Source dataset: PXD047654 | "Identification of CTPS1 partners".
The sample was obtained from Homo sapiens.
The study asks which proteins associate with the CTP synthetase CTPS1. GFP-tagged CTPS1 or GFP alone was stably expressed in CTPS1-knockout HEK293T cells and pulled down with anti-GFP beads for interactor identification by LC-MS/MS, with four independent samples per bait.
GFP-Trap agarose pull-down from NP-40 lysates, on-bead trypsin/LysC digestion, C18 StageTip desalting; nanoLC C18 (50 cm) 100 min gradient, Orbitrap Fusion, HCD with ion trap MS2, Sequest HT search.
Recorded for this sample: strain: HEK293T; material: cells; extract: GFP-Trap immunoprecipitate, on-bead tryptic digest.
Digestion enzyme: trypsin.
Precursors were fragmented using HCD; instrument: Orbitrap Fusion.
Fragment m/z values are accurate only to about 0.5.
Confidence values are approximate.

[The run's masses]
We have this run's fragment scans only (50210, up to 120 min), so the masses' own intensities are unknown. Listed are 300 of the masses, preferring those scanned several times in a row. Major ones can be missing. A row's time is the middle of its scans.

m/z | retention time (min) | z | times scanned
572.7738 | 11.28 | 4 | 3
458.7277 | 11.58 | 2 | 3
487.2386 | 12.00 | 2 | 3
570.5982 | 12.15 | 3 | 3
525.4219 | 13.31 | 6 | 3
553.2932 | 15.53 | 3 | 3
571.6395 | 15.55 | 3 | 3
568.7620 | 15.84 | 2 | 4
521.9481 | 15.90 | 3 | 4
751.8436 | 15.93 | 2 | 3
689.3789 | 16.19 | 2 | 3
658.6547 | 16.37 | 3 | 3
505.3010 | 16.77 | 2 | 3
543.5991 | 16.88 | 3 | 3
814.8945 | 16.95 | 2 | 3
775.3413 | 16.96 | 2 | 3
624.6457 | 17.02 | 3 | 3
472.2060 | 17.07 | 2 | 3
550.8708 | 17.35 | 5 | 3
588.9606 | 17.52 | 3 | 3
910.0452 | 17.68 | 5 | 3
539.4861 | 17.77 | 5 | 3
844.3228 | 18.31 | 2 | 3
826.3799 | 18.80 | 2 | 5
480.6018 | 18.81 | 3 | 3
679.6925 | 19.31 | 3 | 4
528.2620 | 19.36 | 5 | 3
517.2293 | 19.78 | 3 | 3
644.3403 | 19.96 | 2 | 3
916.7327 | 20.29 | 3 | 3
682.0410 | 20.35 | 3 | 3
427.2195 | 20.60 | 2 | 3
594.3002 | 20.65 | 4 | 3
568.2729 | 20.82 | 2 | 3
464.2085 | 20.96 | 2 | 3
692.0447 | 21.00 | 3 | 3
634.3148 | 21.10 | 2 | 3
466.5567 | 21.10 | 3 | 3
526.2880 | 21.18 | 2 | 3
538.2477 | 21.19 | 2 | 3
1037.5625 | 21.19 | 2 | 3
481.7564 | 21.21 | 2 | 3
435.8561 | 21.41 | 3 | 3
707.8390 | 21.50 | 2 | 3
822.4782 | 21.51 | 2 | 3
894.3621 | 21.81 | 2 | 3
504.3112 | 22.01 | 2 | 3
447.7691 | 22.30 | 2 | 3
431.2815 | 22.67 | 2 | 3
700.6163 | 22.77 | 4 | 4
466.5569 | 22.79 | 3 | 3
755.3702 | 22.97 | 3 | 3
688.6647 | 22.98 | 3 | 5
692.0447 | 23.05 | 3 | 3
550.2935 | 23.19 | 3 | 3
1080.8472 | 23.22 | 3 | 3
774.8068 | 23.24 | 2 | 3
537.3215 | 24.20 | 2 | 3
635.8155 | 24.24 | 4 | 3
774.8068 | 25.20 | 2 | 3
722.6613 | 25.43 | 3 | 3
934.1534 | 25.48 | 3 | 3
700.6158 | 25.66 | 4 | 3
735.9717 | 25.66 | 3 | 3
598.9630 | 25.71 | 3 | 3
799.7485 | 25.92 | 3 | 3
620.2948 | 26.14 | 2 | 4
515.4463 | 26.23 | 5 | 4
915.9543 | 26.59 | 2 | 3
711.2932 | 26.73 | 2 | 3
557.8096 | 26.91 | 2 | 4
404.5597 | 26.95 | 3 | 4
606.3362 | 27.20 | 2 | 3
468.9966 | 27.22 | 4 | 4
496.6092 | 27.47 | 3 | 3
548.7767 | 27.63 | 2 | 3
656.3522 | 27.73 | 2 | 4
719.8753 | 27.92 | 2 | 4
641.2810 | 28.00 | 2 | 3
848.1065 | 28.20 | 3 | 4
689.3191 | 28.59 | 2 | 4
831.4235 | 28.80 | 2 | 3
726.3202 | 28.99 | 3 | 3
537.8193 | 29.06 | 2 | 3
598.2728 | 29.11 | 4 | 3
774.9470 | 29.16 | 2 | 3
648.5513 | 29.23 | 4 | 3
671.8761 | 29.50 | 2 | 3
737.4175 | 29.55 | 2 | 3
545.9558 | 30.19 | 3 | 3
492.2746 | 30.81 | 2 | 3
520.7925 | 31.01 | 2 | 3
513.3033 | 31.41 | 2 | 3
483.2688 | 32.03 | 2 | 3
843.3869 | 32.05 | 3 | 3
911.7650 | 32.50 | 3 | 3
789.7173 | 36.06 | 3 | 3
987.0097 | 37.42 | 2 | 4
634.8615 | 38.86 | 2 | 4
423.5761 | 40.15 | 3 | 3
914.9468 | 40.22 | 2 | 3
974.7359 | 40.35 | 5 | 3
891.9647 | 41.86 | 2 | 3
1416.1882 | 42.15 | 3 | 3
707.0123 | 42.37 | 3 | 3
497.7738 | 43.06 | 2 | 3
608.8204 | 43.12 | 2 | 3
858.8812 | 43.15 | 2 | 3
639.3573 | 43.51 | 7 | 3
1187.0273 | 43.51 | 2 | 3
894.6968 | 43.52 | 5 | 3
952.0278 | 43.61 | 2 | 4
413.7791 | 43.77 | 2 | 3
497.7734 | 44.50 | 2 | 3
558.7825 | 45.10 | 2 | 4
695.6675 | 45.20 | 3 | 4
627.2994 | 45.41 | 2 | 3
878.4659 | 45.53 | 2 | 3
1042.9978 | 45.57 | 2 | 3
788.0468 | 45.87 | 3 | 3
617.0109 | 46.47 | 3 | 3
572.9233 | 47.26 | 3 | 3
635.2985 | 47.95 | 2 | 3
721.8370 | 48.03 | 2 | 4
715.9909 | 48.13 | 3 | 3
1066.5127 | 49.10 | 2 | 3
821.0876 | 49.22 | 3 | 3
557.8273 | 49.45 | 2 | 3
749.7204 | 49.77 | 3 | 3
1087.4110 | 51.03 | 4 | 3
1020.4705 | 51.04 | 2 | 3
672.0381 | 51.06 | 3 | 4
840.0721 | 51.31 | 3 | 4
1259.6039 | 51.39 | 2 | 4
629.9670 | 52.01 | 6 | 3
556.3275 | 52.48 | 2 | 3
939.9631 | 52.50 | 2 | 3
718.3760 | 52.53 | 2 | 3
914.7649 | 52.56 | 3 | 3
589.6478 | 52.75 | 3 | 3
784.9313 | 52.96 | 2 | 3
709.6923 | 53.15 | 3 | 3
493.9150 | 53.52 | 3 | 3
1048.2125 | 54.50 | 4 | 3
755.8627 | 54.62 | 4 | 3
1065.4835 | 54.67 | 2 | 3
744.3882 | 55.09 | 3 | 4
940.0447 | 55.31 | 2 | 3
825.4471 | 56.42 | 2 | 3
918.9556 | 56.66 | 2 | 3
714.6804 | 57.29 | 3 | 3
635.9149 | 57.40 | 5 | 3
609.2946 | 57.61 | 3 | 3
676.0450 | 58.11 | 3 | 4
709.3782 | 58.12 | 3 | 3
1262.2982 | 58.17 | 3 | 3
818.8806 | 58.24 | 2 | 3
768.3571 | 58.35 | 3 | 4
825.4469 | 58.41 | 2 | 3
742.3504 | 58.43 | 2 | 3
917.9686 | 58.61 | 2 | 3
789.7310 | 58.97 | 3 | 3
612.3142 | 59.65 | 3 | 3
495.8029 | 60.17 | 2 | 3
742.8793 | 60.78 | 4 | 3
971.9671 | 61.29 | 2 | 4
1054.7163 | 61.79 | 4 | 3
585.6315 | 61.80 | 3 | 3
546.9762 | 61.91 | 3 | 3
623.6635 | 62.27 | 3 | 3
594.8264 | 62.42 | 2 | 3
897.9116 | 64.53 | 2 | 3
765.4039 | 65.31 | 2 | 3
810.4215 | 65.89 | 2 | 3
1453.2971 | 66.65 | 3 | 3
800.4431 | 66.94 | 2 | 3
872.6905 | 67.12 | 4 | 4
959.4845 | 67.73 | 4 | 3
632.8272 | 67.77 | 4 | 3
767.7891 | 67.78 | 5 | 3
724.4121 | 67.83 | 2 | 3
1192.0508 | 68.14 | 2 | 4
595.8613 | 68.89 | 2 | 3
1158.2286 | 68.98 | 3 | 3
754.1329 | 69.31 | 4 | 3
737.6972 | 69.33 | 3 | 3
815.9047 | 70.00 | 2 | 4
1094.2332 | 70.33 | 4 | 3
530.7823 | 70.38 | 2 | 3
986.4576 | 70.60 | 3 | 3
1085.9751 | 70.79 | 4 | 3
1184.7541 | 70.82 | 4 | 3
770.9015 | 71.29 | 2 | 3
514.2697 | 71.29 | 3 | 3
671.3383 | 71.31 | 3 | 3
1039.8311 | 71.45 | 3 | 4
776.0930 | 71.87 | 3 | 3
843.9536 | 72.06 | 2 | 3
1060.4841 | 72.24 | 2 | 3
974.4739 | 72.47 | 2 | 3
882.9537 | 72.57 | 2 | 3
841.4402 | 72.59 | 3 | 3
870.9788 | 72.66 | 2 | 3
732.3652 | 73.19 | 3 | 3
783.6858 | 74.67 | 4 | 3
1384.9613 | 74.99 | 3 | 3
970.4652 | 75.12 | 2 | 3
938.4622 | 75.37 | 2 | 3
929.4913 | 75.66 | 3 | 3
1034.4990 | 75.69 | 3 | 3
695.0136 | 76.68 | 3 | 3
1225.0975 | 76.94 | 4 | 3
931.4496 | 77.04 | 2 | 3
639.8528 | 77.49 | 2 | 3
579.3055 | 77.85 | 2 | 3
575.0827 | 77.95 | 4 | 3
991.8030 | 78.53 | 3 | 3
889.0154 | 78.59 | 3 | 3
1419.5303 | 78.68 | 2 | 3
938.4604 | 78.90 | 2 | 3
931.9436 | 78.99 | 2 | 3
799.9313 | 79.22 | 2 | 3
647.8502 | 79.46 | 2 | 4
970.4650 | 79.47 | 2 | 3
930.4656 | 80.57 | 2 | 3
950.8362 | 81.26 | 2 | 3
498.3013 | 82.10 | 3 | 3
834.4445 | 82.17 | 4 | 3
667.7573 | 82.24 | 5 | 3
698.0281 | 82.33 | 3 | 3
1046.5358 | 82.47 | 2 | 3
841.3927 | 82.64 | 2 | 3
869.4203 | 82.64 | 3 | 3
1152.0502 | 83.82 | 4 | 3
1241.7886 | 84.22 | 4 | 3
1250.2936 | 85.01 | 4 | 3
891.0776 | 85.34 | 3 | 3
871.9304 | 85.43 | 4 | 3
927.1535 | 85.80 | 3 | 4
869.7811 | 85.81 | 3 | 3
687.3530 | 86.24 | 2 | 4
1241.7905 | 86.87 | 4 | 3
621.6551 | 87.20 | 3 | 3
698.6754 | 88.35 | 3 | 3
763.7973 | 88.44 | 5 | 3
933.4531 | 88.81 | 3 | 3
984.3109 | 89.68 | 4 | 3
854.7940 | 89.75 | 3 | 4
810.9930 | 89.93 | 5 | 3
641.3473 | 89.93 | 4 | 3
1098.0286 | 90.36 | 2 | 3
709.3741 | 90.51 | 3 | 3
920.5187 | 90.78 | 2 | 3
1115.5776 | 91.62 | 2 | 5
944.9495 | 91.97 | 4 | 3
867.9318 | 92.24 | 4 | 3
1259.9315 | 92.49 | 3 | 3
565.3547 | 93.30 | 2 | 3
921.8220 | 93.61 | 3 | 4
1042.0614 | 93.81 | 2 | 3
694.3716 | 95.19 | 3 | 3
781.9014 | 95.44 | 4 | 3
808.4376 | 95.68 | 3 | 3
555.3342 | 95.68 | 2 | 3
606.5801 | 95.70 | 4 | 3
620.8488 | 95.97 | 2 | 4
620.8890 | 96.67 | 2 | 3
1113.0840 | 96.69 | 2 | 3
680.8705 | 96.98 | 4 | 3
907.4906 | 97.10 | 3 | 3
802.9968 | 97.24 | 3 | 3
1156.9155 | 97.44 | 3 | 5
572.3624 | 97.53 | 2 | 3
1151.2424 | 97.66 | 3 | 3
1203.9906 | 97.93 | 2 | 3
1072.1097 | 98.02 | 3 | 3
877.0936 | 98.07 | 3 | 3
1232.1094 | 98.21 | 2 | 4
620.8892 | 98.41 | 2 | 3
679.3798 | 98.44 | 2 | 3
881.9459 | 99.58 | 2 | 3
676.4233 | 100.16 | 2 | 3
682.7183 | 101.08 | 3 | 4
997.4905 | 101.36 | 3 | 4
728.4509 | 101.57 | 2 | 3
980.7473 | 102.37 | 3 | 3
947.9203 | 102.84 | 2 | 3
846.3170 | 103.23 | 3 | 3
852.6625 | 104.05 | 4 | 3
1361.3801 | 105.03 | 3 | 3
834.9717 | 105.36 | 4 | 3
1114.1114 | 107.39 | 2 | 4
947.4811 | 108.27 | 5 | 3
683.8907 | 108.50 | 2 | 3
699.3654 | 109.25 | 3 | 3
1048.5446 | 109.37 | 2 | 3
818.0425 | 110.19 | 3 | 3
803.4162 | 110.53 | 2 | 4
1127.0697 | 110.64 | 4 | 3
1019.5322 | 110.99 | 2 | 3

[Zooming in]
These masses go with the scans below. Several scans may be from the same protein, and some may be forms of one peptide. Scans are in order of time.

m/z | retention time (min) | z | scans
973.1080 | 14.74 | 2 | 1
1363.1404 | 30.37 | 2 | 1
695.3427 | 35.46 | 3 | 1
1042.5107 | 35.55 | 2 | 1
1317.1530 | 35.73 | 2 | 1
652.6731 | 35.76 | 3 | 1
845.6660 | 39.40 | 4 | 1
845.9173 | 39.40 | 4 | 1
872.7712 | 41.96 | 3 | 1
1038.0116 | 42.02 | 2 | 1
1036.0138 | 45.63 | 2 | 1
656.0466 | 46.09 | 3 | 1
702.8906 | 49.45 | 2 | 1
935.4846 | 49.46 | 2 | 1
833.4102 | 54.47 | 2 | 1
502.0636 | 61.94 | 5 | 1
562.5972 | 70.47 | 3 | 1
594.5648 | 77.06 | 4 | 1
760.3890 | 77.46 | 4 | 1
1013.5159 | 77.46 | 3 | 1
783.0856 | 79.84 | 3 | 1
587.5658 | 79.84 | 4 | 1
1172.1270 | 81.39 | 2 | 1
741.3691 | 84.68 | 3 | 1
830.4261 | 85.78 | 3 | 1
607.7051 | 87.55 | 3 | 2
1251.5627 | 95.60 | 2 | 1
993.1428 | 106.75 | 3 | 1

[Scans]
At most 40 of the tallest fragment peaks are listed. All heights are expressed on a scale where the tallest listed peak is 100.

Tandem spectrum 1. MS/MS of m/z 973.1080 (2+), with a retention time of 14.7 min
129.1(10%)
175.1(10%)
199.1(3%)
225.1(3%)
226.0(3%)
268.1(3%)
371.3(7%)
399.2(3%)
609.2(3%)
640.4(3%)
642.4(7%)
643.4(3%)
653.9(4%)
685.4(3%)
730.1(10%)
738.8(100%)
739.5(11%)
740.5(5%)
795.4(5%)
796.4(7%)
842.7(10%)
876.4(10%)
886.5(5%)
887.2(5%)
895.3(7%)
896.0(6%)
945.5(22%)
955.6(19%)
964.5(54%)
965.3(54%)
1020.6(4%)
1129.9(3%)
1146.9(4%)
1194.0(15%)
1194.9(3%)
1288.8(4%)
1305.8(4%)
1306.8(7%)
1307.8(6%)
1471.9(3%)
Assigned peaks: 738.8 is y13^2, 964.5 is parent-H2O^2, 175.1 is y1, 842.7 is b15^2, 795.4 is y7, 1305.8 is y11, 1288.8 is y11-NH3, 640.4 is b6, 199.1 is a2, 399.2 is y3
Suggested sequence: LIKDGLIIRKPVTVHSR
Confidence: strong
Protein: Large ribosomal subunit protein eL19 (RPL19, P84098)

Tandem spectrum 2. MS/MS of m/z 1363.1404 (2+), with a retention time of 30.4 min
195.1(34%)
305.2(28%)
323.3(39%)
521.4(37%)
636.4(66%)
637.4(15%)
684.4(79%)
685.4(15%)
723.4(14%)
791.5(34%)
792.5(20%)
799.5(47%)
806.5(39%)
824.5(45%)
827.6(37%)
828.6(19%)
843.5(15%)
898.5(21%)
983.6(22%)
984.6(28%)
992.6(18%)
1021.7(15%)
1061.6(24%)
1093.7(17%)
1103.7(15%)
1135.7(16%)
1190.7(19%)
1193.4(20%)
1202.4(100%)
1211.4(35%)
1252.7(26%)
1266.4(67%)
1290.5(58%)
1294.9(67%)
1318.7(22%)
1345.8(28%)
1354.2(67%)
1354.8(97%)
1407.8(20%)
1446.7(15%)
Assigned peaks: 1202.4 is y21^2, 684.4 is y6, 1294.9 is y23^2, 1266.4 is y22^2, 1354.2 is parent-H2O^2, 636.4 is b6, 799.5 is y7, 824.5 is b8, 806.5 is b8-H2O, 323.3 is b3, 521.4 is y5 or b5, 1211.4 is b21^2, 195.1 is b2, 305.2 is y3 or b3-H2O, 1061.6 is y9, 1318.7 is y11, 898.5 is y8, 1407.8 is b13, 1190.7 is y10, 992.6 is b10, 1093.7 is b11, 1021.7 is b18^2, 637.4 is b6 isotope, 685.4 is y6 isotope, 1446.7 is y12, 723.4 is b7
Suggested sequence: HGKPTDSTPATWKQEYVDYSESAK
Confidence: very strong
Protein: H/ACA ribonucleoprotein complex subunit DKC1 (DKC1, O60832)

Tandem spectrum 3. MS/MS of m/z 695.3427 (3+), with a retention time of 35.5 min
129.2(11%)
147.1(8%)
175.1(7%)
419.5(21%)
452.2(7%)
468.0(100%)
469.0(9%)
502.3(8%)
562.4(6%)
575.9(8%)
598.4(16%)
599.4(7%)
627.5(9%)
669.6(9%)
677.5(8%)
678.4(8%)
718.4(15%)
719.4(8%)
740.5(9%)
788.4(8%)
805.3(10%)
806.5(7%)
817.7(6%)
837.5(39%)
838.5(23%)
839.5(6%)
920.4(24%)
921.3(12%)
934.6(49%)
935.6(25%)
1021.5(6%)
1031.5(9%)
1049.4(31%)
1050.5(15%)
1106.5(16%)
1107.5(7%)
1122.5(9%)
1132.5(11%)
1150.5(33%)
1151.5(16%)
Assigned peaks: 468.0 is y9^2, 934.6 is y9, 837.5 is y8, 1150.5 is b10, 1049.4 is b9, 935.6 is y9 isotope, 920.4 is b8, 838.5 is y8 isotope, 419.5 is y8^2, 1151.5 is b10 isotope, 598.4 is y5, 718.4 is b6, 1050.5 is b9 isotope, 921.3 is b8 isotope, 1132.5 is b10-H2O, 129.2 is a1 or y1-H2O, 805.3 is b7, 669.6 is y6, 740.5 is y7, 1031.5 is b9-H2O, 502.3 is b4, 575.9 is b10^2, 719.4 is b6 isotope, 147.1 is y1, 788.4 is b7-NH3, 599.4 is y5 isotope
Suggested sequence: RESESESDETPPAAPQLIK
Confidence: very strong
Protein: H/ACA ribonucleoprotein complex subunit DKC1 (DKC1, O60832)

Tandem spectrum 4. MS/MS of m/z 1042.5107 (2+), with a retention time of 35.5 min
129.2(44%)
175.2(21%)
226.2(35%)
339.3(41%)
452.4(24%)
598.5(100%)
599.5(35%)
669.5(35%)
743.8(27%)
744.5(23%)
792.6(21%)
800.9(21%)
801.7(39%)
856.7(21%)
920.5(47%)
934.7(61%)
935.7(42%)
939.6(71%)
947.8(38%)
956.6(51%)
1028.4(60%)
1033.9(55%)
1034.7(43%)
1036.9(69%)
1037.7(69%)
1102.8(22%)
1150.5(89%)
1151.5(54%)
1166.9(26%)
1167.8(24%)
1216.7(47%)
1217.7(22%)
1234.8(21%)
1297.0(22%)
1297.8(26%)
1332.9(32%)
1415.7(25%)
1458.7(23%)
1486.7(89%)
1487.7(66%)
Same neutral mass as scan 3, in a different charge state and at about the same time. The peaks in common include that scan's b8, b10, y5, y6 and y9.
Assigned peaks: 598.5 is y5, 1150.5 is b10, 1486.7 is b14, 1487.7 is b14 isotope, 934.7 is y9, 1033.9 is parent-H2O^2, 1151.5 is b10 isotope, 920.5 is b8, 129.2 is a1, 935.7 is y9 isotope, 599.5 is y5 isotope, 669.5 is y6, 743.8 is b14^2, 1415.7 is b13, 1458.7 is a14, 856.7 is y16^2 or b16^2
Suggested sequence: RESESESDETPPAAPQLIK
Confidence: strong
Protein: H/ACA ribonucleoprotein complex subunit DKC1 (DKC1, O60832)

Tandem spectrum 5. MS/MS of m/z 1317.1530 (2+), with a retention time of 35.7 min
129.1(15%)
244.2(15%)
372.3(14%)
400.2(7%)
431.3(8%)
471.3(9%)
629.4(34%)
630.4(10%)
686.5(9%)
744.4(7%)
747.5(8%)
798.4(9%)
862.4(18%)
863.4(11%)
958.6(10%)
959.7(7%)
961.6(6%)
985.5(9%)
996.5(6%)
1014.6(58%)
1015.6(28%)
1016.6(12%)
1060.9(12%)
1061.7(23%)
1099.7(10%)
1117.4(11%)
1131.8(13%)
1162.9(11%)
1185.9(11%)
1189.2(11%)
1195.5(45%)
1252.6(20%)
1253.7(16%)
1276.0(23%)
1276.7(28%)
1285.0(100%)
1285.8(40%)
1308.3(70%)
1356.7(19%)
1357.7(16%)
Assigned peaks: 1195.5 is b22^2, 629.4 is y5, 1276.7 is b12, 1356.7 is y12, 862.4 is b8, 1357.7 is y12 isotope, 129.1 is y1-H2O, 244.2 is y2, 372.3 is y3 or a4, 863.4 is b8 isotope, 1117.4 is y20^2, 1185.9 is y10, 958.6 is y8, 630.4 is y5 isotope, 471.3 is b5, 747.5 is b7, 744.4 is y6, 959.7 is y8 isotope, 400.2 is b4
Suggested sequence: AAKEAM[Oxidation]EDGEIDGNKVTLDWAKPK isolated at M+1
Confidence: strong
Protein: Nucleolin (NCL, P19338)

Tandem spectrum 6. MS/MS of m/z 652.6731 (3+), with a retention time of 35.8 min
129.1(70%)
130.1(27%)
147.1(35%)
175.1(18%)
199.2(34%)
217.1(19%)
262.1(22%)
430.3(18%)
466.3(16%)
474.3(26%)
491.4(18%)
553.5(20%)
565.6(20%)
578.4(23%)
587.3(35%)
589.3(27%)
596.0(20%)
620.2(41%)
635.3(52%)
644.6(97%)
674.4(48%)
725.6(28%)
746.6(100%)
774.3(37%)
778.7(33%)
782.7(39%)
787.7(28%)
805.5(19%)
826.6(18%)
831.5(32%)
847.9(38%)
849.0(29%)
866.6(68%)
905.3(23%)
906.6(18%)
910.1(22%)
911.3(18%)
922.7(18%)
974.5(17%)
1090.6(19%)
Assigned peaks: 129.1 is y1-H2O, 620.2 is b5, 782.7 is y13^2, 847.9 is y14^2, 587.3 is y5, 147.1 is y1, 725.6 is y12^2, 474.3 is y4, 905.3 is y15^2 or b15^2, 262.1 is b2, 565.6 is y14^3
Suggested sequence: M[Oxidation]NMNILHQEELIAQKK
Confidence: strong
Protein: SURP and G-patch domain-containing protein 1 (SUGP1, Q8IWZ8)

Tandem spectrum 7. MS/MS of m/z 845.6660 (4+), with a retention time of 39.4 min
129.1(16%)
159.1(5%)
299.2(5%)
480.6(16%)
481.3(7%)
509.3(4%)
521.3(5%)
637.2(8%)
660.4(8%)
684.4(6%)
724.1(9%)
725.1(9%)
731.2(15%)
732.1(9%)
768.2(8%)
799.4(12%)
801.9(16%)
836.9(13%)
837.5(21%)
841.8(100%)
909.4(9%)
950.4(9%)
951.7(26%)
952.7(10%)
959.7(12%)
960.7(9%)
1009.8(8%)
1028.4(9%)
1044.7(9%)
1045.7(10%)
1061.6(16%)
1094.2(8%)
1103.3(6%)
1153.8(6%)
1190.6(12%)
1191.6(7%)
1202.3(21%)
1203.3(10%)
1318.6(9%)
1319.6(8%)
Against scan 2, the neutral mass is about 654.37 Da heavier. Recurring here: scan 2's y6, y7, y9, y10, y11 and y21^2.
Assigned peaks: 951.7 is y16^2, 1202.3 is y21^2, 1061.6 is y9, 129.1 is y1-H2O, 801.9 is y21^3, 731.2 is b20^3 or b14-H2O^2, 1190.6 is y10, 959.7 is b9-H2O, 799.4 is y7, 1045.7 is y18^2, 1318.6 is y11, 960.7 is b9-H2O isotope, 724.1 is y12^2, 909.4 is y24^3, 1094.2 is y19-H2O^2, 1319.6 is y11 isotope, 1191.6 is y10 isotope, 684.4 is y6, 1153.8 is y20^2, 1103.3 is y19^2, 299.2 is b3, 159.1 is W immonium, 521.3 is y5, 509.3 is b5-H2O
Suggested sequence: QGLLDKHGKPTDSTPATWKQEYVDYSESAK
Confidence: strong
Protein: H/ACA ribonucleoprotein complex subunit DKC1 (DKC1, O60832)

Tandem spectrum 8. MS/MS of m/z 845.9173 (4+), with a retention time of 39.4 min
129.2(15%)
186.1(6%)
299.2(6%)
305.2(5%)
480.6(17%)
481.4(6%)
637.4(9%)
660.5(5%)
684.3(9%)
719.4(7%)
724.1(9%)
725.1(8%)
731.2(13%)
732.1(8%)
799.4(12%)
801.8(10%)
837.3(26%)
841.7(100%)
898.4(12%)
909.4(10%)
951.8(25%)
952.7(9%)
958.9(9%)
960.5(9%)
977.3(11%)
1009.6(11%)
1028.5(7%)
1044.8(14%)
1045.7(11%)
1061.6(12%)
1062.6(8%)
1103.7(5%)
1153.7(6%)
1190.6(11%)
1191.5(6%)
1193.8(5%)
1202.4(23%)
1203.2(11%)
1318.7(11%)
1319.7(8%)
Assigned peaks: 951.8 is y16^2, 1202.4 is y21^2, 129.2 is y1-H2O, 1061.6 is y9, 898.4 is y8, 799.4 is y7, 1318.7 is y11, 1190.6 is y10, 801.8 is y21^3, 909.4 is y24^3, 960.5 is b9-NH3, 724.1 is y12^2, 637.4 is b6-H2O, 684.3 is y6, 1062.6 is y9 isotope, 1319.7 is y11 isotope, 299.2 is b3, 1191.5 is y10 isotope, 1153.7 is y20^2, 186.1 is b2, 305.2 is y3
Suggested sequence: QGLLDKHGKPTDSTPATWKQEYVDYSESAK isolated at M+1
Confidence: very strong
Protein: H/ACA ribonucleoprotein complex subunit DKC1 (DKC1, O60832)

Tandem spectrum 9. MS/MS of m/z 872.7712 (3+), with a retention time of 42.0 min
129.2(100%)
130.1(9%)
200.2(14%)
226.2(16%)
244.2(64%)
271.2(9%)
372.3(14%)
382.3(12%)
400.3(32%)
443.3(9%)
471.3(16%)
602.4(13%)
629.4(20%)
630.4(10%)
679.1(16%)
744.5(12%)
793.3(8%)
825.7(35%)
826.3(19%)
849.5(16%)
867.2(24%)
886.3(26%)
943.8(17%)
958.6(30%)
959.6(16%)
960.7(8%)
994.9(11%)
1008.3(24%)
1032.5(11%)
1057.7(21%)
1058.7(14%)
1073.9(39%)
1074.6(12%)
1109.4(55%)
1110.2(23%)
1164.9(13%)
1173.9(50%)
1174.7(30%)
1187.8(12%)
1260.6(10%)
Assigned peaks: 129.2 is y1-H2O, 244.2 is y2, 1109.4 is y20^2, 1173.9 is y21^2, 1073.9 is y19^2, 825.7 is y22^3, 400.3 is b4, 958.6 is y8, 886.3 is y16^2, 1008.3 is y18^2, 1057.7 is y9, 629.4 is y5, 943.8 is y17^2, 679.1 is y12^2, 471.3 is b5, 226.2 is y2-H2O, 959.6 is y8 isotope, 1058.7 is y9 isotope, 372.3 is y3, 602.4 is b6, 382.3 is b4-H2O, 744.5 is y6, 1032.5 is b10, 994.9 is b19^2, 1260.6 is b12, 630.4 is y5 isotope, 271.2 is b3, 443.3 is y4, 793.3 is y14^2
Suggested sequence: AAKEAMEDGEIDGNKVTLDWAKPK
Confidence: very strong
Protein: Nucleolin (NCL, P19338)

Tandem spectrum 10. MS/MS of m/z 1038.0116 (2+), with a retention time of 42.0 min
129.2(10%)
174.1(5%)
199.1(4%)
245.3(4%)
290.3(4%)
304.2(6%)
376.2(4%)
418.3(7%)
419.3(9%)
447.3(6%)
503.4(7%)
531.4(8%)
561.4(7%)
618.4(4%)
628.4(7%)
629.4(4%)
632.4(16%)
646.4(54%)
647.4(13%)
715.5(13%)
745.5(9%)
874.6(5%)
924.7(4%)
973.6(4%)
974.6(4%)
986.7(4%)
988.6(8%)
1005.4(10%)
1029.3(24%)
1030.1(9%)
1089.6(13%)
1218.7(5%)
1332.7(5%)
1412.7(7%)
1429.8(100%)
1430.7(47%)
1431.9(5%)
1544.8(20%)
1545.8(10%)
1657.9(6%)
Assigned peaks: 1429.8 is y13, 646.4 is b5, 1430.7 is y13 isotope, 1029.3 is parent-H2O^2, 1544.8 is y14, 632.4 is y6, 647.4 is b5 isotope, 1089.6 is y10, 715.5 is y13^2 or a6, 1545.8 is y14 isotope, 745.5 is y7, 988.6 is y9, 531.4 is b4, 1412.7 is y13-NH3, 561.4 is y5, 628.4 is b5-H2O, 503.4 is a4, 418.3 is b3, 1657.9 is y15, 447.3 is y4, 1218.7 is y11, 874.6 is y8, 1332.7 is y12, 924.7 is y16^2, 986.7 is b8, 618.4 is a5, 376.2 is y3, 245.3 is y2-NH3
Suggested sequence: KVW[Trp->Kynurenin]LDPNETNEIANANSR
Confidence: strong
Protein: Large ribosomal subunit protein eL19 (RPL19, P84098)

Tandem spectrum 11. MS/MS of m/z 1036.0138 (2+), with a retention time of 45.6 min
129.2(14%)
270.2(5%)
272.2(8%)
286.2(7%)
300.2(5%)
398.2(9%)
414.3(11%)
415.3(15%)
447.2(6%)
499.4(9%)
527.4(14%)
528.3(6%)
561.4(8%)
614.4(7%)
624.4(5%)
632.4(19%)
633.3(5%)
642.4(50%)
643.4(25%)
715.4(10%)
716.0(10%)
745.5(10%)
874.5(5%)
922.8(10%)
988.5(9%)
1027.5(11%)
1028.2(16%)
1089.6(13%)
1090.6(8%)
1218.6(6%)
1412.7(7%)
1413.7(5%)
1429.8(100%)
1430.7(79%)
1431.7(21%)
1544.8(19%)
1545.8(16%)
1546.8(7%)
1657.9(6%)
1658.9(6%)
Relative to scan 10, this peptide measures about 4.00 Da lighter. The peaks in common include that scan's y7, y8, y9, y10, y11, y13, y14 and y15. Shifted by that mass, divided by the ion's charge: that scan's b3 to 414.3, b4 to 527.4, b5 to 642.4, y16^2 to 922.8.
Assigned peaks: 1429.8 is y13, 1430.7 is y13 isotope, 642.4 is b5, 643.4 is b5 isotope, 1544.8 is y14, 632.4 is y6, 1545.8 is y14 isotope, 527.4 is b4, 1089.6 is y10, 414.3 is b3, 745.5 is y7, 922.8 is y16^2, 715.4 is y13^2, 499.4 is a4, 988.5 is y9, 1090.6 is y10 isotope, 561.4 is y5, 1412.7 is y13-NH3, 1657.9 is y15, 1658.9 is y15 isotope, 447.2 is y4, 1218.6 is y11, 528.3 is b4 isotope, 633.3 is y6 isotope, 874.5 is y8, 1413.7 is y13-NH3 isotope, 624.4 is b5-H2O
Suggested sequence: KVWLDPNETNEIANANSR
Confidence: very strong
Protein: Large ribosomal subunit protein eL19 (RPL19, P84098)

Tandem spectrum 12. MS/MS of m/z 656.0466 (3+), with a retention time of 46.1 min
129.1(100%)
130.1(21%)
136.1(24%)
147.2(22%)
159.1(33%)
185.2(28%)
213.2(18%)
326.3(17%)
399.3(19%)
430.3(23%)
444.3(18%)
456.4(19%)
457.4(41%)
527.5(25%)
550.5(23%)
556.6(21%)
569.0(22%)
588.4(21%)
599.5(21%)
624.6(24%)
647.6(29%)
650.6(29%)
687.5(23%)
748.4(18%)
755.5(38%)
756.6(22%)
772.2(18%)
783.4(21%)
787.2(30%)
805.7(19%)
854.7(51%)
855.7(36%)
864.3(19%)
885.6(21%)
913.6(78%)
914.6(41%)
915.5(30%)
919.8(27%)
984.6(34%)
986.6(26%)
Assigned peaks: 129.1 is y1-H2O, 913.6 is y9, 854.7 is b8, 457.4 is y9^2, 914.6 is y9 isotope, 755.5 is b7, 855.7 is b8 isotope, 984.6 is y10, 919.8 is y18^2, 527.5 is b5 or b10^2, 687.5 is y7, 147.2 is y1, 756.6 is b7 isotope, 588.4 is y6, 456.4 is b4, 805.7 is y16^2
Suggested sequence: KEVVAEVVKAPQ[Deamidated]VVAEAAK
Confidence: strong
Protein: H/ACA ribonucleoprotein complex subunit DKC1 (DKC1, O60832)

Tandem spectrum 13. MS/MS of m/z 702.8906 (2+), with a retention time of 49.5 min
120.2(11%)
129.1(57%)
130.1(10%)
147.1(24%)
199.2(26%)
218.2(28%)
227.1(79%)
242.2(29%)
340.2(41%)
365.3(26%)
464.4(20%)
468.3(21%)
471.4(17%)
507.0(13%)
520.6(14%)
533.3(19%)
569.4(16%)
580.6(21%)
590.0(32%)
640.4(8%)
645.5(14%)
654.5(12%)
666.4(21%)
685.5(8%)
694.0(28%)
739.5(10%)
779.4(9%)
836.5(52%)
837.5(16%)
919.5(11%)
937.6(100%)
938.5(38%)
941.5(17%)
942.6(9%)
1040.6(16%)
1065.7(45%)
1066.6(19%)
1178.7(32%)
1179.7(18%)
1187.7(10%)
Assigned peaks: 937.6 is y9, 227.1 is b2, 129.1 is y1-H2O, 836.5 is y8, 1065.7 is y10, 340.2 is b3, 938.5 is y9 isotope, 590.0 is y11^2, 1178.7 is y11, 694.0 is parent-H2O^2, 218.2 is y2, 365.3 is y3, 199.2 is a2, 147.1 is y1, 468.3 is b4, 666.4 is y6, 464.4 is y4, 1066.6 is y10 isotope, 533.3 is y10^2, 1179.7 is y11 isotope, 471.4 is b9^2, 941.5 is b9, 1040.6 is b10, 569.4 is b5, 837.5 is y8 isotope, 645.5 is y12-H2O^2, 654.5 is y12^2, 919.5 is y9-H2O, 120.2 is F immonium, 1187.7 is b11, 739.5 is b7, 942.6 is b9 isotope, 779.4 is y7
Suggested sequence: PELKTGISDVFAK
Confidence: very strong
Protein: Nucleolin (NCL, P19338)

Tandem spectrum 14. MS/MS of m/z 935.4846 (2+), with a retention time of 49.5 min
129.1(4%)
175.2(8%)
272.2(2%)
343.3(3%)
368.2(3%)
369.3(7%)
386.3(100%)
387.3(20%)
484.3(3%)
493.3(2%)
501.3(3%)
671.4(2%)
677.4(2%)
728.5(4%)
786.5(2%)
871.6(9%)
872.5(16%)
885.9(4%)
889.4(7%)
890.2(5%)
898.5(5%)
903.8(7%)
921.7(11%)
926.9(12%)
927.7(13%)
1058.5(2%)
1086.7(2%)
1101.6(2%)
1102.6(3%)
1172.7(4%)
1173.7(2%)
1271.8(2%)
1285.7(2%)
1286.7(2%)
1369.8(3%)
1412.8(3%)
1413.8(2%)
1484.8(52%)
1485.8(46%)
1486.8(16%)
Assigned peaks: 386.3 is y3, 1484.8 is b14, 1485.8 is b14 isotope, 387.3 is y3 isotope, 175.2 is y1, 369.3 is y3-NH3, 898.5 is b8, 1172.7 is y11, 368.2 is y3-H2O, 343.3 is b3, 501.3 is y4, 1369.8 is b13, 484.3 is y4-NH3, 1086.7 is b10, 1285.7 is y12, 1173.7 is y11 isotope, 272.2 is y2-NH3, 671.4 is y6, 1101.6 is y10, 1058.5 is a10, 1286.7 is y12 isotope
Suggested sequence: SVRQNLAEMGLAVDPNR
Confidence: very strong
Protein: Nucleolar protein 16 (NOP16, Q9Y3C1)

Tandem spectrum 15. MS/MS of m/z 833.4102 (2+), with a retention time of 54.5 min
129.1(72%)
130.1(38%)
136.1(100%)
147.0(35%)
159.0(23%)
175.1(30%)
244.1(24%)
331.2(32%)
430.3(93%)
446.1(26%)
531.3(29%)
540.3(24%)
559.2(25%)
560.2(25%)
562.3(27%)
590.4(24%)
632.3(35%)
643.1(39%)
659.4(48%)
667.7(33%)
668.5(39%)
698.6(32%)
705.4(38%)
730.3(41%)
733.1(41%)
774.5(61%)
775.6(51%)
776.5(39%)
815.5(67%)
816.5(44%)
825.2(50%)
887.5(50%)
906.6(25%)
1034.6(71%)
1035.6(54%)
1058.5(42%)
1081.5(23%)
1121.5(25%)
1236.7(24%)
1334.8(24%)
Assigned peaks: 430.3 is y4, 129.1 is y1-H2O, 1034.6 is y9, 774.5 is y7, 1035.6 is y9 isotope, 887.5 is y8, 659.4 is y6, 632.3 is b6, 147.0 is y1, 175.1 is a2, 531.3 is y5, 446.1 is b5, 559.2 is b10-H2O^2, 1334.8 is y12, 1236.7 is b11, 159.0 is W immonium
Suggested sequence: DSEGGWFIDKTPSVK
Confidence: very strong
Protein: Nuclear valosin-containing protein-like (NVL, O15381)

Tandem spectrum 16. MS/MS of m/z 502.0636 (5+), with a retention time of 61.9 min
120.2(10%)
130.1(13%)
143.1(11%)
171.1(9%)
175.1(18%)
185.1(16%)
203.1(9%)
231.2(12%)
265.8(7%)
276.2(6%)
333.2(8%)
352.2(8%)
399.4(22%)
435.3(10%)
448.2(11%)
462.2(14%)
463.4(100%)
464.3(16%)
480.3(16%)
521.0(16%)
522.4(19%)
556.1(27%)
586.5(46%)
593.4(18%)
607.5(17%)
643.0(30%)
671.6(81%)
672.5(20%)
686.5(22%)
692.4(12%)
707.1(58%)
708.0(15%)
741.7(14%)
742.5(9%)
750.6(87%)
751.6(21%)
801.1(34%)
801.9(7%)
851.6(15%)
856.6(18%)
Assigned peaks: 463.4 is y7^2, 750.6 is y13^2, 671.6 is y11^2, 707.1 is y12^2, 586.5 is y9^2, 801.1 is y14^2, 643.0 is y10^2, 593.4 is b5, 480.3 is b4, 521.0 is y8^2, 851.6 is y15^2, 462.2 is b4-H2O, 130.1 is y1-NH3, 692.4 is b6, 448.2 is y11^3, 120.2 is F immonium, 333.2 is b3, 265.8 is y4^2, 276.2 is b2
Suggested sequence: QFGFIVLTTSAGIMDHEEARRK
Confidence: very strong
Protein: Small ribosomal subunit protein uS8 (RPS15A, P62244)

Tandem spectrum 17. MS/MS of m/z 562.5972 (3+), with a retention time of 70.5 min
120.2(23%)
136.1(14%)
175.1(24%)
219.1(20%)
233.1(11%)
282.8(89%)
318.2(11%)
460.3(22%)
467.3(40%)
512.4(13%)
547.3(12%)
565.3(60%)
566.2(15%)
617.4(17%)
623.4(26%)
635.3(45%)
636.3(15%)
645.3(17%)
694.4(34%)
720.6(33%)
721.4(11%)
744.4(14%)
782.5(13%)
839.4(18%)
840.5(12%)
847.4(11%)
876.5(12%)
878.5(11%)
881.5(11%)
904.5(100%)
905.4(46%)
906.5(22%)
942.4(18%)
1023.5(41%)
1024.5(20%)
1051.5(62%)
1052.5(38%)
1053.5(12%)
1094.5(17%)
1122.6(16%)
Assigned peaks: 904.5 is b8, 282.8 is y4^2, 1051.5 is b9, 905.4 is b8 isotope, 635.3 is y5, 467.3 is y3, 1052.5 is b9 isotope, 720.6 is y12^2, 175.1 is y1, 120.2 is F immonium, 219.1 is a2, 839.4 is y7, 942.4 is y8, 645.3 is b5, 617.4 is y5-H2O or a5, 1122.6 is b10, 636.3 is y5 isotope, 136.1 is Y immonium, 744.4 is b6, 782.5 is y6, 512.4 is y9-H2O^2, 547.3 is y4-NH3, 840.5 is y7 isotope, 318.2 is y5^2, 847.4 is b7
Suggested sequence: DMIREVCGFAPYER
Confidence: very strong
Protein: Large ribosomal subunit protein eL36 (RPL36, Q9Y3U8)

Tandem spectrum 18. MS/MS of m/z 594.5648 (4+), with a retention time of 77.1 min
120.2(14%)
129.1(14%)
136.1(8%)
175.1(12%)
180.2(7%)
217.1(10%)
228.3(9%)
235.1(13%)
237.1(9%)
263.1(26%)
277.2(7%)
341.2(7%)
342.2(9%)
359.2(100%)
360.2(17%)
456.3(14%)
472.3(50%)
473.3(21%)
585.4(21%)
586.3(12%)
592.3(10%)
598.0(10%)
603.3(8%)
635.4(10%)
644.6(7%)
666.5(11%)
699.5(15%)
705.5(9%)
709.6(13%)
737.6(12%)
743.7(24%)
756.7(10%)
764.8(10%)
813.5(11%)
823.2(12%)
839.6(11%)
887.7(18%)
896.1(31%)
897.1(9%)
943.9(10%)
Assigned peaks: 359.2 is y3, 472.3 is y4, 896.1 is b14^2, 263.1 is b2, 743.7 is y18^3, 585.4 is y5, 360.2 is y3 isotope, 699.5 is y6, 235.1 is a2, 175.1 is y1, 823.2 is y13^2, 813.5 is y7, 635.4 is y10-H2O^2 or b15^3, 705.5 is b17^3 or y17^3, 342.2 is y3-NH3, 603.3 is b5, 644.6 is y10^2, 341.2 is y3-H2O, 180.2 is y3^2
Suggested sequence: FDVQLKDLEKW[Dioxidation]QNNLLPSR
Confidence: strong
Protein: Small ribosomal subunit protein uS8 (RPS15A, P62244)

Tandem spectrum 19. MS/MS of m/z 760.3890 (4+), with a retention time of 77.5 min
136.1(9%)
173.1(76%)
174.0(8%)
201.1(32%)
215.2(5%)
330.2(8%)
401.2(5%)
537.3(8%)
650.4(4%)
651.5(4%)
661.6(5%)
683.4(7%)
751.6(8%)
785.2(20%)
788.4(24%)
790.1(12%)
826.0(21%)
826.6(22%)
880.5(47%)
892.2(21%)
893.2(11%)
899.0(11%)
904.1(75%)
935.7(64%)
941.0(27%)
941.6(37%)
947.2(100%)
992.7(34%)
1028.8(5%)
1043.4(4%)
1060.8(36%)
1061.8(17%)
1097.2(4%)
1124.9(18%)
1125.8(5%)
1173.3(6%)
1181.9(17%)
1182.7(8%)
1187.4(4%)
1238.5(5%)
Assigned peaks: 947.2 is y25^3, 173.1 is a2, 904.1 is y24^3, 935.7 is y17^2, 880.5 is y23^3, 1060.8 is y19^2, 201.1 is b2, 941.0 is y25-H2O^3, 788.4 is y21^3, 826.0 is y22^3, 892.2 is y16^2, 1124.9 is y20^2, 1181.9 is y21^2, 790.1 is y14^2, 136.1 is Y immonium, 751.6 is y6, 537.3 is y4, 330.2 is b3, 401.2 is b4, 650.4 is y5
Suggested sequence: SLEAYLNQHLSGFGAEREATLTIAQYR
Confidence: very strong
Protein: Acyl-CoA dehydrogenase family member 11 (ACAD11, Q709F0)

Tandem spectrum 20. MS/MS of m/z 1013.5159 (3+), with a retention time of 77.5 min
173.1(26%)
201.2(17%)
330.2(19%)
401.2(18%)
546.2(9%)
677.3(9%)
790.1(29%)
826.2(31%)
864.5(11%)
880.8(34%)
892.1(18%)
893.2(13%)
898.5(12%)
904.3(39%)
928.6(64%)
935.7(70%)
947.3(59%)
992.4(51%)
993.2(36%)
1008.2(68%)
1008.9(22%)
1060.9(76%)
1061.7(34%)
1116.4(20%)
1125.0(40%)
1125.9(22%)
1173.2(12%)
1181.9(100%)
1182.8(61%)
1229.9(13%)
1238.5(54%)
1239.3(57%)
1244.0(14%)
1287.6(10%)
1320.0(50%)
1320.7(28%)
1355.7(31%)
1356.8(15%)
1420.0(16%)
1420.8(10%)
The same neutral mass as scan 19, in a different charge state and at about the same time. The peaks in common include that scan's y14^2, y16^2, y17^2, y19^2, y20^2, y21^2, y22^3 and y25^3.
Assigned peaks: 1181.9 is y21^2, 1060.9 is y19^2, 935.7 is y17^2, 928.6 is b17-H2O^2, 947.3 is y25^3, 1238.5 is y22^2 or b11-H2O, 992.4 is y18^2, 1320.0 is y23^2, 1125.0 is y20^2, 826.2 is y22^3, 790.1 is y14^2, 173.1 is a2, 330.2 is b3, 892.1 is y16^2, 401.2 is b4, 201.2 is b2, 1420.0 is y25^2, 864.5 is y7, 1287.6 is b24^2, 546.2 is b5-H2O, 677.3 is b6
Suggested sequence: SLEAYLNQHLSGFGAEREATLTIAQYR
Confidence: very strong
Protein: Acyl-CoA dehydrogenase family member 11 (ACAD11, Q709F0)

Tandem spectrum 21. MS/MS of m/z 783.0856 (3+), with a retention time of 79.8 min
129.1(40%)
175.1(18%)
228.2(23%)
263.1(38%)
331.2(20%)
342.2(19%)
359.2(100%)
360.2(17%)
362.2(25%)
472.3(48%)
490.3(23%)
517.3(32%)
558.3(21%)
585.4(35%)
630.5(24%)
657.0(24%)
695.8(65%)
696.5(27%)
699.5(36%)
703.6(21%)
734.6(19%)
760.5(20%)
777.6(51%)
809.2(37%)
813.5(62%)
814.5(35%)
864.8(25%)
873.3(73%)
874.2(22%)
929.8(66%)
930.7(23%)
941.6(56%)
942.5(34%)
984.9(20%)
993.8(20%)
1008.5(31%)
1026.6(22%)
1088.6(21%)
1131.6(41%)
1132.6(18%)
Against scan 18, the neutral mass is about 28.00 Da lighter. Recurring here: that scan's b2, y1, y3, y4, y5, y6 and y7. Shifted by that mass, divided by the ion's charge: that scan's y10^2 to 630.5, y13^2 to 809.2.
Assigned peaks: 359.2 is y3, 873.3 is y14^2, 929.8 is y15^2, 695.8 is y17^3, 813.5 is y7, 941.6 is y8, 472.3 is y4, 1131.6 is y9, 263.1 is b2, 809.2 is y13^2, 699.5 is y6, 585.4 is y5, 814.5 is y7 isotope, 942.5 is y8 isotope, 362.2 is b3, 630.5 is y10^2, 490.3 is b4, 1088.6 is b9, 993.8 is y16^2, 342.2 is y3-NH3, 1132.6 is y9 isotope, 175.1 is y1, 360.2 is y3 isotope
Suggested sequence: FDVQLKDLEKW[Trp->Kynurenin]QNNLLPSR
Confidence: strong
Protein: Small ribosomal subunit protein uS8 (RPS15A, P62244)

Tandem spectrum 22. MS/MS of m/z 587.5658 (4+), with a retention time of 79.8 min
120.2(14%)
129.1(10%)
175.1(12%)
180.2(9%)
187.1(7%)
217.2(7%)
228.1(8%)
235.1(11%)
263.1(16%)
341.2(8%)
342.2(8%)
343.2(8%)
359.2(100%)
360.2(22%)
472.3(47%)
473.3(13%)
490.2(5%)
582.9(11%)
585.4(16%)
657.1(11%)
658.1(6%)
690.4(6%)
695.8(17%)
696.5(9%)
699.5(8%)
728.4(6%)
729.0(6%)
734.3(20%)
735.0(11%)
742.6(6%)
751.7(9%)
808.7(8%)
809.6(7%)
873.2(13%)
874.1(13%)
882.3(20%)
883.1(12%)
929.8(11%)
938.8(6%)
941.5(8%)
The same neutral mass as scan 21, in a different charge state and at about the same time. Shared peaks include that scan's b2, b4, y1, y3, y4, y5 and y6.
Assigned peaks: 359.2 is y3, 472.3 is y4, 360.2 is y3 isotope, 882.3 is b14^2, 734.3 is y18^3, 263.1 is b2, 585.4 is y5, 473.3 is y4 isotope, 873.2 is y14^2 or b14-H2O^2, 175.1 is y1, 235.1 is a2, 929.8 is y15^2 or b15-H2O^2, 180.2 is y3^2, 751.7 is y12^2, 342.2 is y3-NH3, 699.5 is y6, 341.2 is y3-H2O, 742.6 is y12-H2O^2, 938.8 is b15^2, 490.2 is b4
Suggested sequence: FDVQLKDLEKW[Trp->Kynurenin]QNNLLPSR
Confidence: moderate
Protein: Small ribosomal subunit protein uS8 (RPS15A, P62244), if the peptide is right

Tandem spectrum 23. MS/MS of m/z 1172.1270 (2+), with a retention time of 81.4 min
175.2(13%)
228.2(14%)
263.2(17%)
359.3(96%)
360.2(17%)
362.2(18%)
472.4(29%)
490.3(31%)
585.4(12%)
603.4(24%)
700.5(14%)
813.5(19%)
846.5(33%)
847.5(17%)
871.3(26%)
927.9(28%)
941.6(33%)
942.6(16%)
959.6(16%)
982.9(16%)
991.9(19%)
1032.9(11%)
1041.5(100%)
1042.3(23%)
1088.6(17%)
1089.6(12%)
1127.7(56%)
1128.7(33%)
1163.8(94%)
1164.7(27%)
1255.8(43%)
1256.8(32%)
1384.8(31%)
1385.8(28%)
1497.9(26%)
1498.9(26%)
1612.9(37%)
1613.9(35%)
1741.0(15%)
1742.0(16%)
Against scan 21, the neutral mass is about 4.00 Da lighter. Shared peaks include that scan's b3, b4, b9, y1, y3, y4, y7 and y8. Moved by the same mass, divided by the ion's charge: that scan's y9 to 1127.7, y14^2 to 871.3, y15^2 to 927.9, y16^2 to 991.9.
Assigned peaks: 1041.5 is y17^2 or b17^2, 359.3 is y3, 1127.7 is y9, 1255.8 is y10, 1612.9 is y13, 1613.9 is y13 isotope, 1128.7 is y9 isotope, 846.5 is b7, 941.6 is y8, 1256.8 is y10 isotope, 490.3 is b4, 1384.8 is y11, 472.4 is y4, 927.9 is y15^2, 871.3 is y14^2, 1498.9 is y12 isotope, 1497.9 is y12, 603.4 is b5, 813.5 is y7, 991.9 is y16^2, 362.2 is b3, 263.2 is b2, 847.5 is b7 isotope, 360.2 is y3 isotope, 1088.6 is b9, 1742.0 is y14 isotope, 959.6 is b8, 1741.0 is y14, 175.2 is y1, 585.4 is y5 or b5-H2O, 1089.6 is b9 isotope
Suggested sequence: FDVQLKDLEKWQNNLLPSR
Confidence: very strong
Protein: Small ribosomal subunit protein uS8 (RPS15A, P62244)

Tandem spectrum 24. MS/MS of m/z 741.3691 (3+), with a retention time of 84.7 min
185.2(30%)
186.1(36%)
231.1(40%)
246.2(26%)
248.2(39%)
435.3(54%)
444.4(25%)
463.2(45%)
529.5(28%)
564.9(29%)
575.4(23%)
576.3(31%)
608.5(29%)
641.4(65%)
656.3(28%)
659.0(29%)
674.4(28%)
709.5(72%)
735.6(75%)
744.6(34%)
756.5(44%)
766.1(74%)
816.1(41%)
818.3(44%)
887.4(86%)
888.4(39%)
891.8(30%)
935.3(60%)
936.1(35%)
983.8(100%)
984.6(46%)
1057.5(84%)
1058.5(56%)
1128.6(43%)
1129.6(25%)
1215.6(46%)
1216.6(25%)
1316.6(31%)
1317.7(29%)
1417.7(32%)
Relative to scan 16, the neutral mass is about 284.20 Da lighter. Shifted by that mass, divided by the ion's charge: that scan's y9^2 to 444.4 (y7^2 here), y11^2 to 529.5 (y9^2 here), y12^2 to 564.9 (y10^2 here), y13^2 to 608.5 (y11^2 here), y14^2 to 659.0 (y12^2 here).
Assigned peaks: 887.4 is y7, 1057.5 is y9, 735.6 is parent-H2O^3, 766.1 is y14^2, 709.5 is y13^2, 641.4 is y5, 1058.5 is y9 isotope, 1215.6 is y11, 756.5 is y6, 1128.6 is y10, 248.2 is a2, 888.4 is y7 isotope, 1417.7 is y13, 1316.6 is y12, 564.9 is y10^2, 608.5 is y11^2, 1317.7 is y12 isotope, 659.0 is y12^2, 674.4 is b6-H2O, 529.5 is y9^2, 246.2 is y2, 1129.6 is y10 isotope, 444.4 is y7^2, 1216.6 is y11 isotope, 575.4 is b5-H2O
Suggested sequence: QFGFIVLTTSAGIMDHEEAR
Confidence: very strong
Protein: Small ribosomal subunit protein uS8 (RPS15A, P62244)

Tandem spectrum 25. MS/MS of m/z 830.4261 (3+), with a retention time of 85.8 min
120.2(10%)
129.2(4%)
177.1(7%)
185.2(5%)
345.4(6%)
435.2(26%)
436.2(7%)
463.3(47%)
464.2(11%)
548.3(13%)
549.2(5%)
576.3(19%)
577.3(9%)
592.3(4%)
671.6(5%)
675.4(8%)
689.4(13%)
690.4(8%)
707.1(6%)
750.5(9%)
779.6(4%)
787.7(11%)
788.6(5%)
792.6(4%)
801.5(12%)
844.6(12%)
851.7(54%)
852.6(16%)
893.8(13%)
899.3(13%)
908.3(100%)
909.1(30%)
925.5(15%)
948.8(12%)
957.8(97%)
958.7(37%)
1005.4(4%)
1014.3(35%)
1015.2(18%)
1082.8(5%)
Relative to scan 16, the neutral mass is about 17.03 Da lighter. Shared peaks include scan 16's y11^2, y12^2 and y13^2. Moved by the same mass: scan 16's b4 to 463.3, b5 to 576.3, b6 to 675.4.
Assigned peaks: 908.3 is y16^2, 957.8 is y17^2, 851.7 is y15^2 or b16^2, 463.3 is b4, 1014.3 is y18^2, 435.2 is a4, 576.3 is b5, 925.5 is y7, 548.3 is a5, 899.3 is y16-H2O^2 or y16-NH3^2, 948.8 is y17-H2O^2, 464.2 is b4 isotope, 120.2 is F immonium, 750.5 is y13^2, 577.3 is b5 isotope, 675.4 is b6, 707.1 is y12^2, 671.6 is y11^2, 129.2 is y1-H2O
Suggested sequence: [Gln->pyro-Glu]-QFGFIVLTTSAGIMDHEEARRK
Confidence: strong
Protein: Small ribosomal subunit protein uS8 (RPS15A, P62244)

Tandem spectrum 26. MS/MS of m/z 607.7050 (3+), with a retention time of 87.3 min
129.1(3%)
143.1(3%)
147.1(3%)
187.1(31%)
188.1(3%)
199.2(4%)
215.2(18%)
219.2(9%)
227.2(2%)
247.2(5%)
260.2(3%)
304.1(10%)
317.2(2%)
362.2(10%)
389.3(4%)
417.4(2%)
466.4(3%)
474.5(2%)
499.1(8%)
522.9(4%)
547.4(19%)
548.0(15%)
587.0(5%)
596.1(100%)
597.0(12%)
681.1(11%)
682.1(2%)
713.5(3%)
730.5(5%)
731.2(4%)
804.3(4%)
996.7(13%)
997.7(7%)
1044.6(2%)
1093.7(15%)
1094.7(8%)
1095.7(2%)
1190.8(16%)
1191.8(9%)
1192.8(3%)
Assigned peaks: 596.1 is y11^2, 187.1 is a2, 547.4 is y10^2, 215.2 is b2, 1190.8 is y11, 1093.7 is y10, 996.7 is y9, 362.2 is b3, 1191.8 is y11 isotope, 499.1 is y9^2, 1094.7 is y10 isotope, 997.7 is y9 isotope, 587.0 is y11-H2O^2, 730.5 is y14^2, 804.3 is y15^2, 129.1 is y1-H2O, 260.2 is y2, 147.1 is y1, 713.5 is y6
Suggested sequence: TLFVGLPPPADRLAILK
Confidence: very strong
Protein: Nuclear valosin-containing protein-like (NVL, O15381)

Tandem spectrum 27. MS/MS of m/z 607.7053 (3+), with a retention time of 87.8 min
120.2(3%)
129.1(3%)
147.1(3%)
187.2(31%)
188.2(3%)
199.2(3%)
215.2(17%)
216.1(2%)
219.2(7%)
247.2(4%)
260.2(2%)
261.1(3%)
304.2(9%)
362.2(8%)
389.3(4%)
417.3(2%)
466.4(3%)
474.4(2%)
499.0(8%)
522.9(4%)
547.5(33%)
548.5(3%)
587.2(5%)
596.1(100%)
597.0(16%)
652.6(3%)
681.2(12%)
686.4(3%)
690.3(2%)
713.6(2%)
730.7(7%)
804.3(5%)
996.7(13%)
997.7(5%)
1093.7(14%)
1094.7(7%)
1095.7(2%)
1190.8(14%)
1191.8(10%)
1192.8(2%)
Same precursor as scan 26. Recurring here: that scan's y9, y9^2, y10, y10^2, y11, y11^2, y14^2 and y15^2.
Assigned peaks: 596.1 is y11^2, 547.5 is y10^2, 187.2 is a2, 215.2 is b2, 1190.8 is y11, 1093.7 is y10, 996.7 is y9, 681.2 is y13^2, 1191.8 is y11 isotope, 499.0 is y9^2, 362.2 is b3, 1094.7 is y10 isotope, 730.7 is y14^2, 997.7 is y9 isotope, 804.3 is y15^2, 652.6 is y12^2, 120.2 is F immonium, 129.1 is y1-H2O, 147.1 is y1, 260.2 is y2, 713.6 is y6
Suggested sequence: TLFVGLPPPADRLAILK
Confidence: very strong
Protein: Nuclear valosin-containing protein-like (NVL, O15381)

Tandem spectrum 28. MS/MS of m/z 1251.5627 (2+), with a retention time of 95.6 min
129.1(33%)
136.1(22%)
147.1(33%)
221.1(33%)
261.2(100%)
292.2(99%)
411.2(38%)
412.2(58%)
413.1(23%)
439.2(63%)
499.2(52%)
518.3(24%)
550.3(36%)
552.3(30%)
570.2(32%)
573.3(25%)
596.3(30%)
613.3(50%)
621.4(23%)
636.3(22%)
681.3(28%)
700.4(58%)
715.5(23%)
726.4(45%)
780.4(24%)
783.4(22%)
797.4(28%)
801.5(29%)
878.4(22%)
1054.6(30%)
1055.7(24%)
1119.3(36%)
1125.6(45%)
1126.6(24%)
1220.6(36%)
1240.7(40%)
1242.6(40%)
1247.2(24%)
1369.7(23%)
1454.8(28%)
Assigned peaks: 261.2 is y2, 292.2 is b3, 439.2 is b4, 412.2 is y3, 499.2 is y4, 613.3 is y5, 726.4 is y6, 1125.6 is y10, 1240.7 is y11, 1242.6 is parent-H2O^2, 411.2 is a4, 129.1 is y1-H2O, 147.1 is y1, 221.1 is b2, 1054.6 is y9, 552.3 is b5, 596.3 is y5-NH3, 681.3 is b6, 797.4 is y7, 1126.6 is y10 isotope, 780.4 is y7-NH3, 1055.7 is y9 isotope, 1369.7 is y12, 413.1 is y3 isotope, 136.1 is Y immonium
Suggested sequence: GYAFIEFASFEDAKEALNSC[Trioxidation]NK
Confidence: strong
Protein: Nucleolin (NCL, P19338)

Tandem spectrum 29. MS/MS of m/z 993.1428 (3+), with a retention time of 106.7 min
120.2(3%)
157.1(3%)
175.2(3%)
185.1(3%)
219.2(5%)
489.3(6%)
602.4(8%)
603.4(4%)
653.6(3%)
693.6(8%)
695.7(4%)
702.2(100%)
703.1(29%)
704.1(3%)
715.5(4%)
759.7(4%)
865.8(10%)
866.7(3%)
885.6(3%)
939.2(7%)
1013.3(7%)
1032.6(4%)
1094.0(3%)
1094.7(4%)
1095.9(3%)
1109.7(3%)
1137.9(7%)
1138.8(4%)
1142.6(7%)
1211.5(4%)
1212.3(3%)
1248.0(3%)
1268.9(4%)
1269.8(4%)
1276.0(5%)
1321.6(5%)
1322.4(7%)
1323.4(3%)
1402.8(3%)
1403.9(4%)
Assigned peaks: 702.2 is y12^2, 865.8 is y15^2, 939.2 is y16^2, 759.7 is y13^2, 1268.9 is y21^2, 1403.9 is y12 isotope, 1402.8 is y12, 885.6 is b15^2, 120.2 is F immonium, 653.6 is y11^2, 185.1 is b2, 1094.0 is y18^2, 175.2 is y1
Suggested sequence: IAEQDFSYFFPDDPPTFIFSPANRR
Confidence: strong
Protein: Bromodomain adjacent to zinc finger domain protein 1A (BAZ1A, Q9NRL2)

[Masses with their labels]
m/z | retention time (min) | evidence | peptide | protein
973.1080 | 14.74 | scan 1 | LIKDGLIIRKPVTVHSR | RPL19
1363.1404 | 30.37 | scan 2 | HGKPTDSTPATWKQEYVDYSESAK | DKC1
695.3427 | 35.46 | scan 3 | RESESESDETPPAAPQLIK | DKC1
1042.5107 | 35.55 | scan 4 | RESESESDETPPAAPQLIK | DKC1
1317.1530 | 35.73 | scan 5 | AAKEAM[Oxidation]EDGEIDGNKVTLDWAKPK isolated at M+1 | NCL
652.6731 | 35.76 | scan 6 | M[Oxidation]NMNILHQEELIAQKK | SUGP1
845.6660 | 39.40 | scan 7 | QGLLDKHGKPTDSTPATWKQEYVDYSESAK | DKC1
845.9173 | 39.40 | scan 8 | QGLLDKHGKPTDSTPATWKQEYVDYSESAK isolated at M+1 | DKC1
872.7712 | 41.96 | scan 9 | AAKEAMEDGEIDGNKVTLDWAKPK | NCL
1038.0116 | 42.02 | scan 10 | KVW[Trp->Kynurenin]LDPNETNEIANANSR | RPL19
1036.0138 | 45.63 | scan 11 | KVWLDPNETNEIANANSR | RPL19
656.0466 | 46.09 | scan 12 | KEVVAEVVKAPQ[Deamidated]VVAEAAK | DKC1
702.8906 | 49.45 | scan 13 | PELKTGISDVFAK | NCL
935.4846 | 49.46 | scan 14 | SVRQNLAEMGLAVDPNR | NOP16
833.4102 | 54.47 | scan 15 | DSEGGWFIDKTPSVK | NVL
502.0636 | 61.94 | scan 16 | QFGFIVLTTSAGIMDHEEARRK | RPS15A
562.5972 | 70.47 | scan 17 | DMIREVCGFAPYER | RPL36
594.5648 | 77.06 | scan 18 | FDVQLKDLEKW[Dioxidation]QNNLLPSR | RPS15A
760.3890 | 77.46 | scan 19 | SLEAYLNQHLSGFGAEREATLTIAQYR | ACAD11
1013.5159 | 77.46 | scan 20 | SLEAYLNQHLSGFGAEREATLTIAQYR | ACAD11
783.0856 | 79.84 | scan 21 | FDVQLKDLEKW[Trp->Kynurenin]QNNLLPSR | RPS15A
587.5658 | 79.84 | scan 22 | FDVQLKDLEKW[Trp->Kynurenin]QNNLLPSR (uncertain) | RPS15A, if the peptide is right
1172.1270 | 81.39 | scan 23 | FDVQLKDLEKWQNNLLPSR | RPS15A
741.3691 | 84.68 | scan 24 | QFGFIVLTTSAGIMDHEEAR | RPS15A
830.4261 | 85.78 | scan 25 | [Gln->pyro-Glu]-QFGFIVLTTSAGIMDHEEARRK | RPS15A
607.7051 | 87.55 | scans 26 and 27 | TLFVGLPPPADRLAILK | NVL
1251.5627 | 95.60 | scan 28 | GYAFIEFASFEDAKEALNSC[Trioxidation]NK | NCL
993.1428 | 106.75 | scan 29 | IAEQDFSYFFPDDPPTFIFSPANRR | BAZ1A

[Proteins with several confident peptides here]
- Scans 1, 10 and 11: 2 peptides of Large ribosomal subunit protein eL19 (RPL19, P84098). These scans cover residues 21-38 and 44-60 of its 196 residues.
- Scans 2, 3, 4, 7, 8 and 12: 4 peptides of H/ACA ribonucleoprotein complex subunit DKC1 (DKC1, O60832). These scans cover residues 395-443 and 449-467 of its 514 residues.
- Scans 5, 9, 13 and 28: 3 peptides of Nucleolin (NCL, P19338). These scans cover residues 321-333, 524-545 and 625-648 of its 710 residues.
- Scans 15, 26 and 27: 2 peptides of Nuclear valosin-containing protein-like (NVL, O15381). These scans cover residues 168-182 and 743-759 of its 856 residues.
- Scans 16, 18, 21, 23, 24 and 25: 3 peptides of Small ribosomal subunit protein uS8 (RPS15A, P62244). These scans cover residues 79-119 of its 130 residues. Scan 22 may belong here too.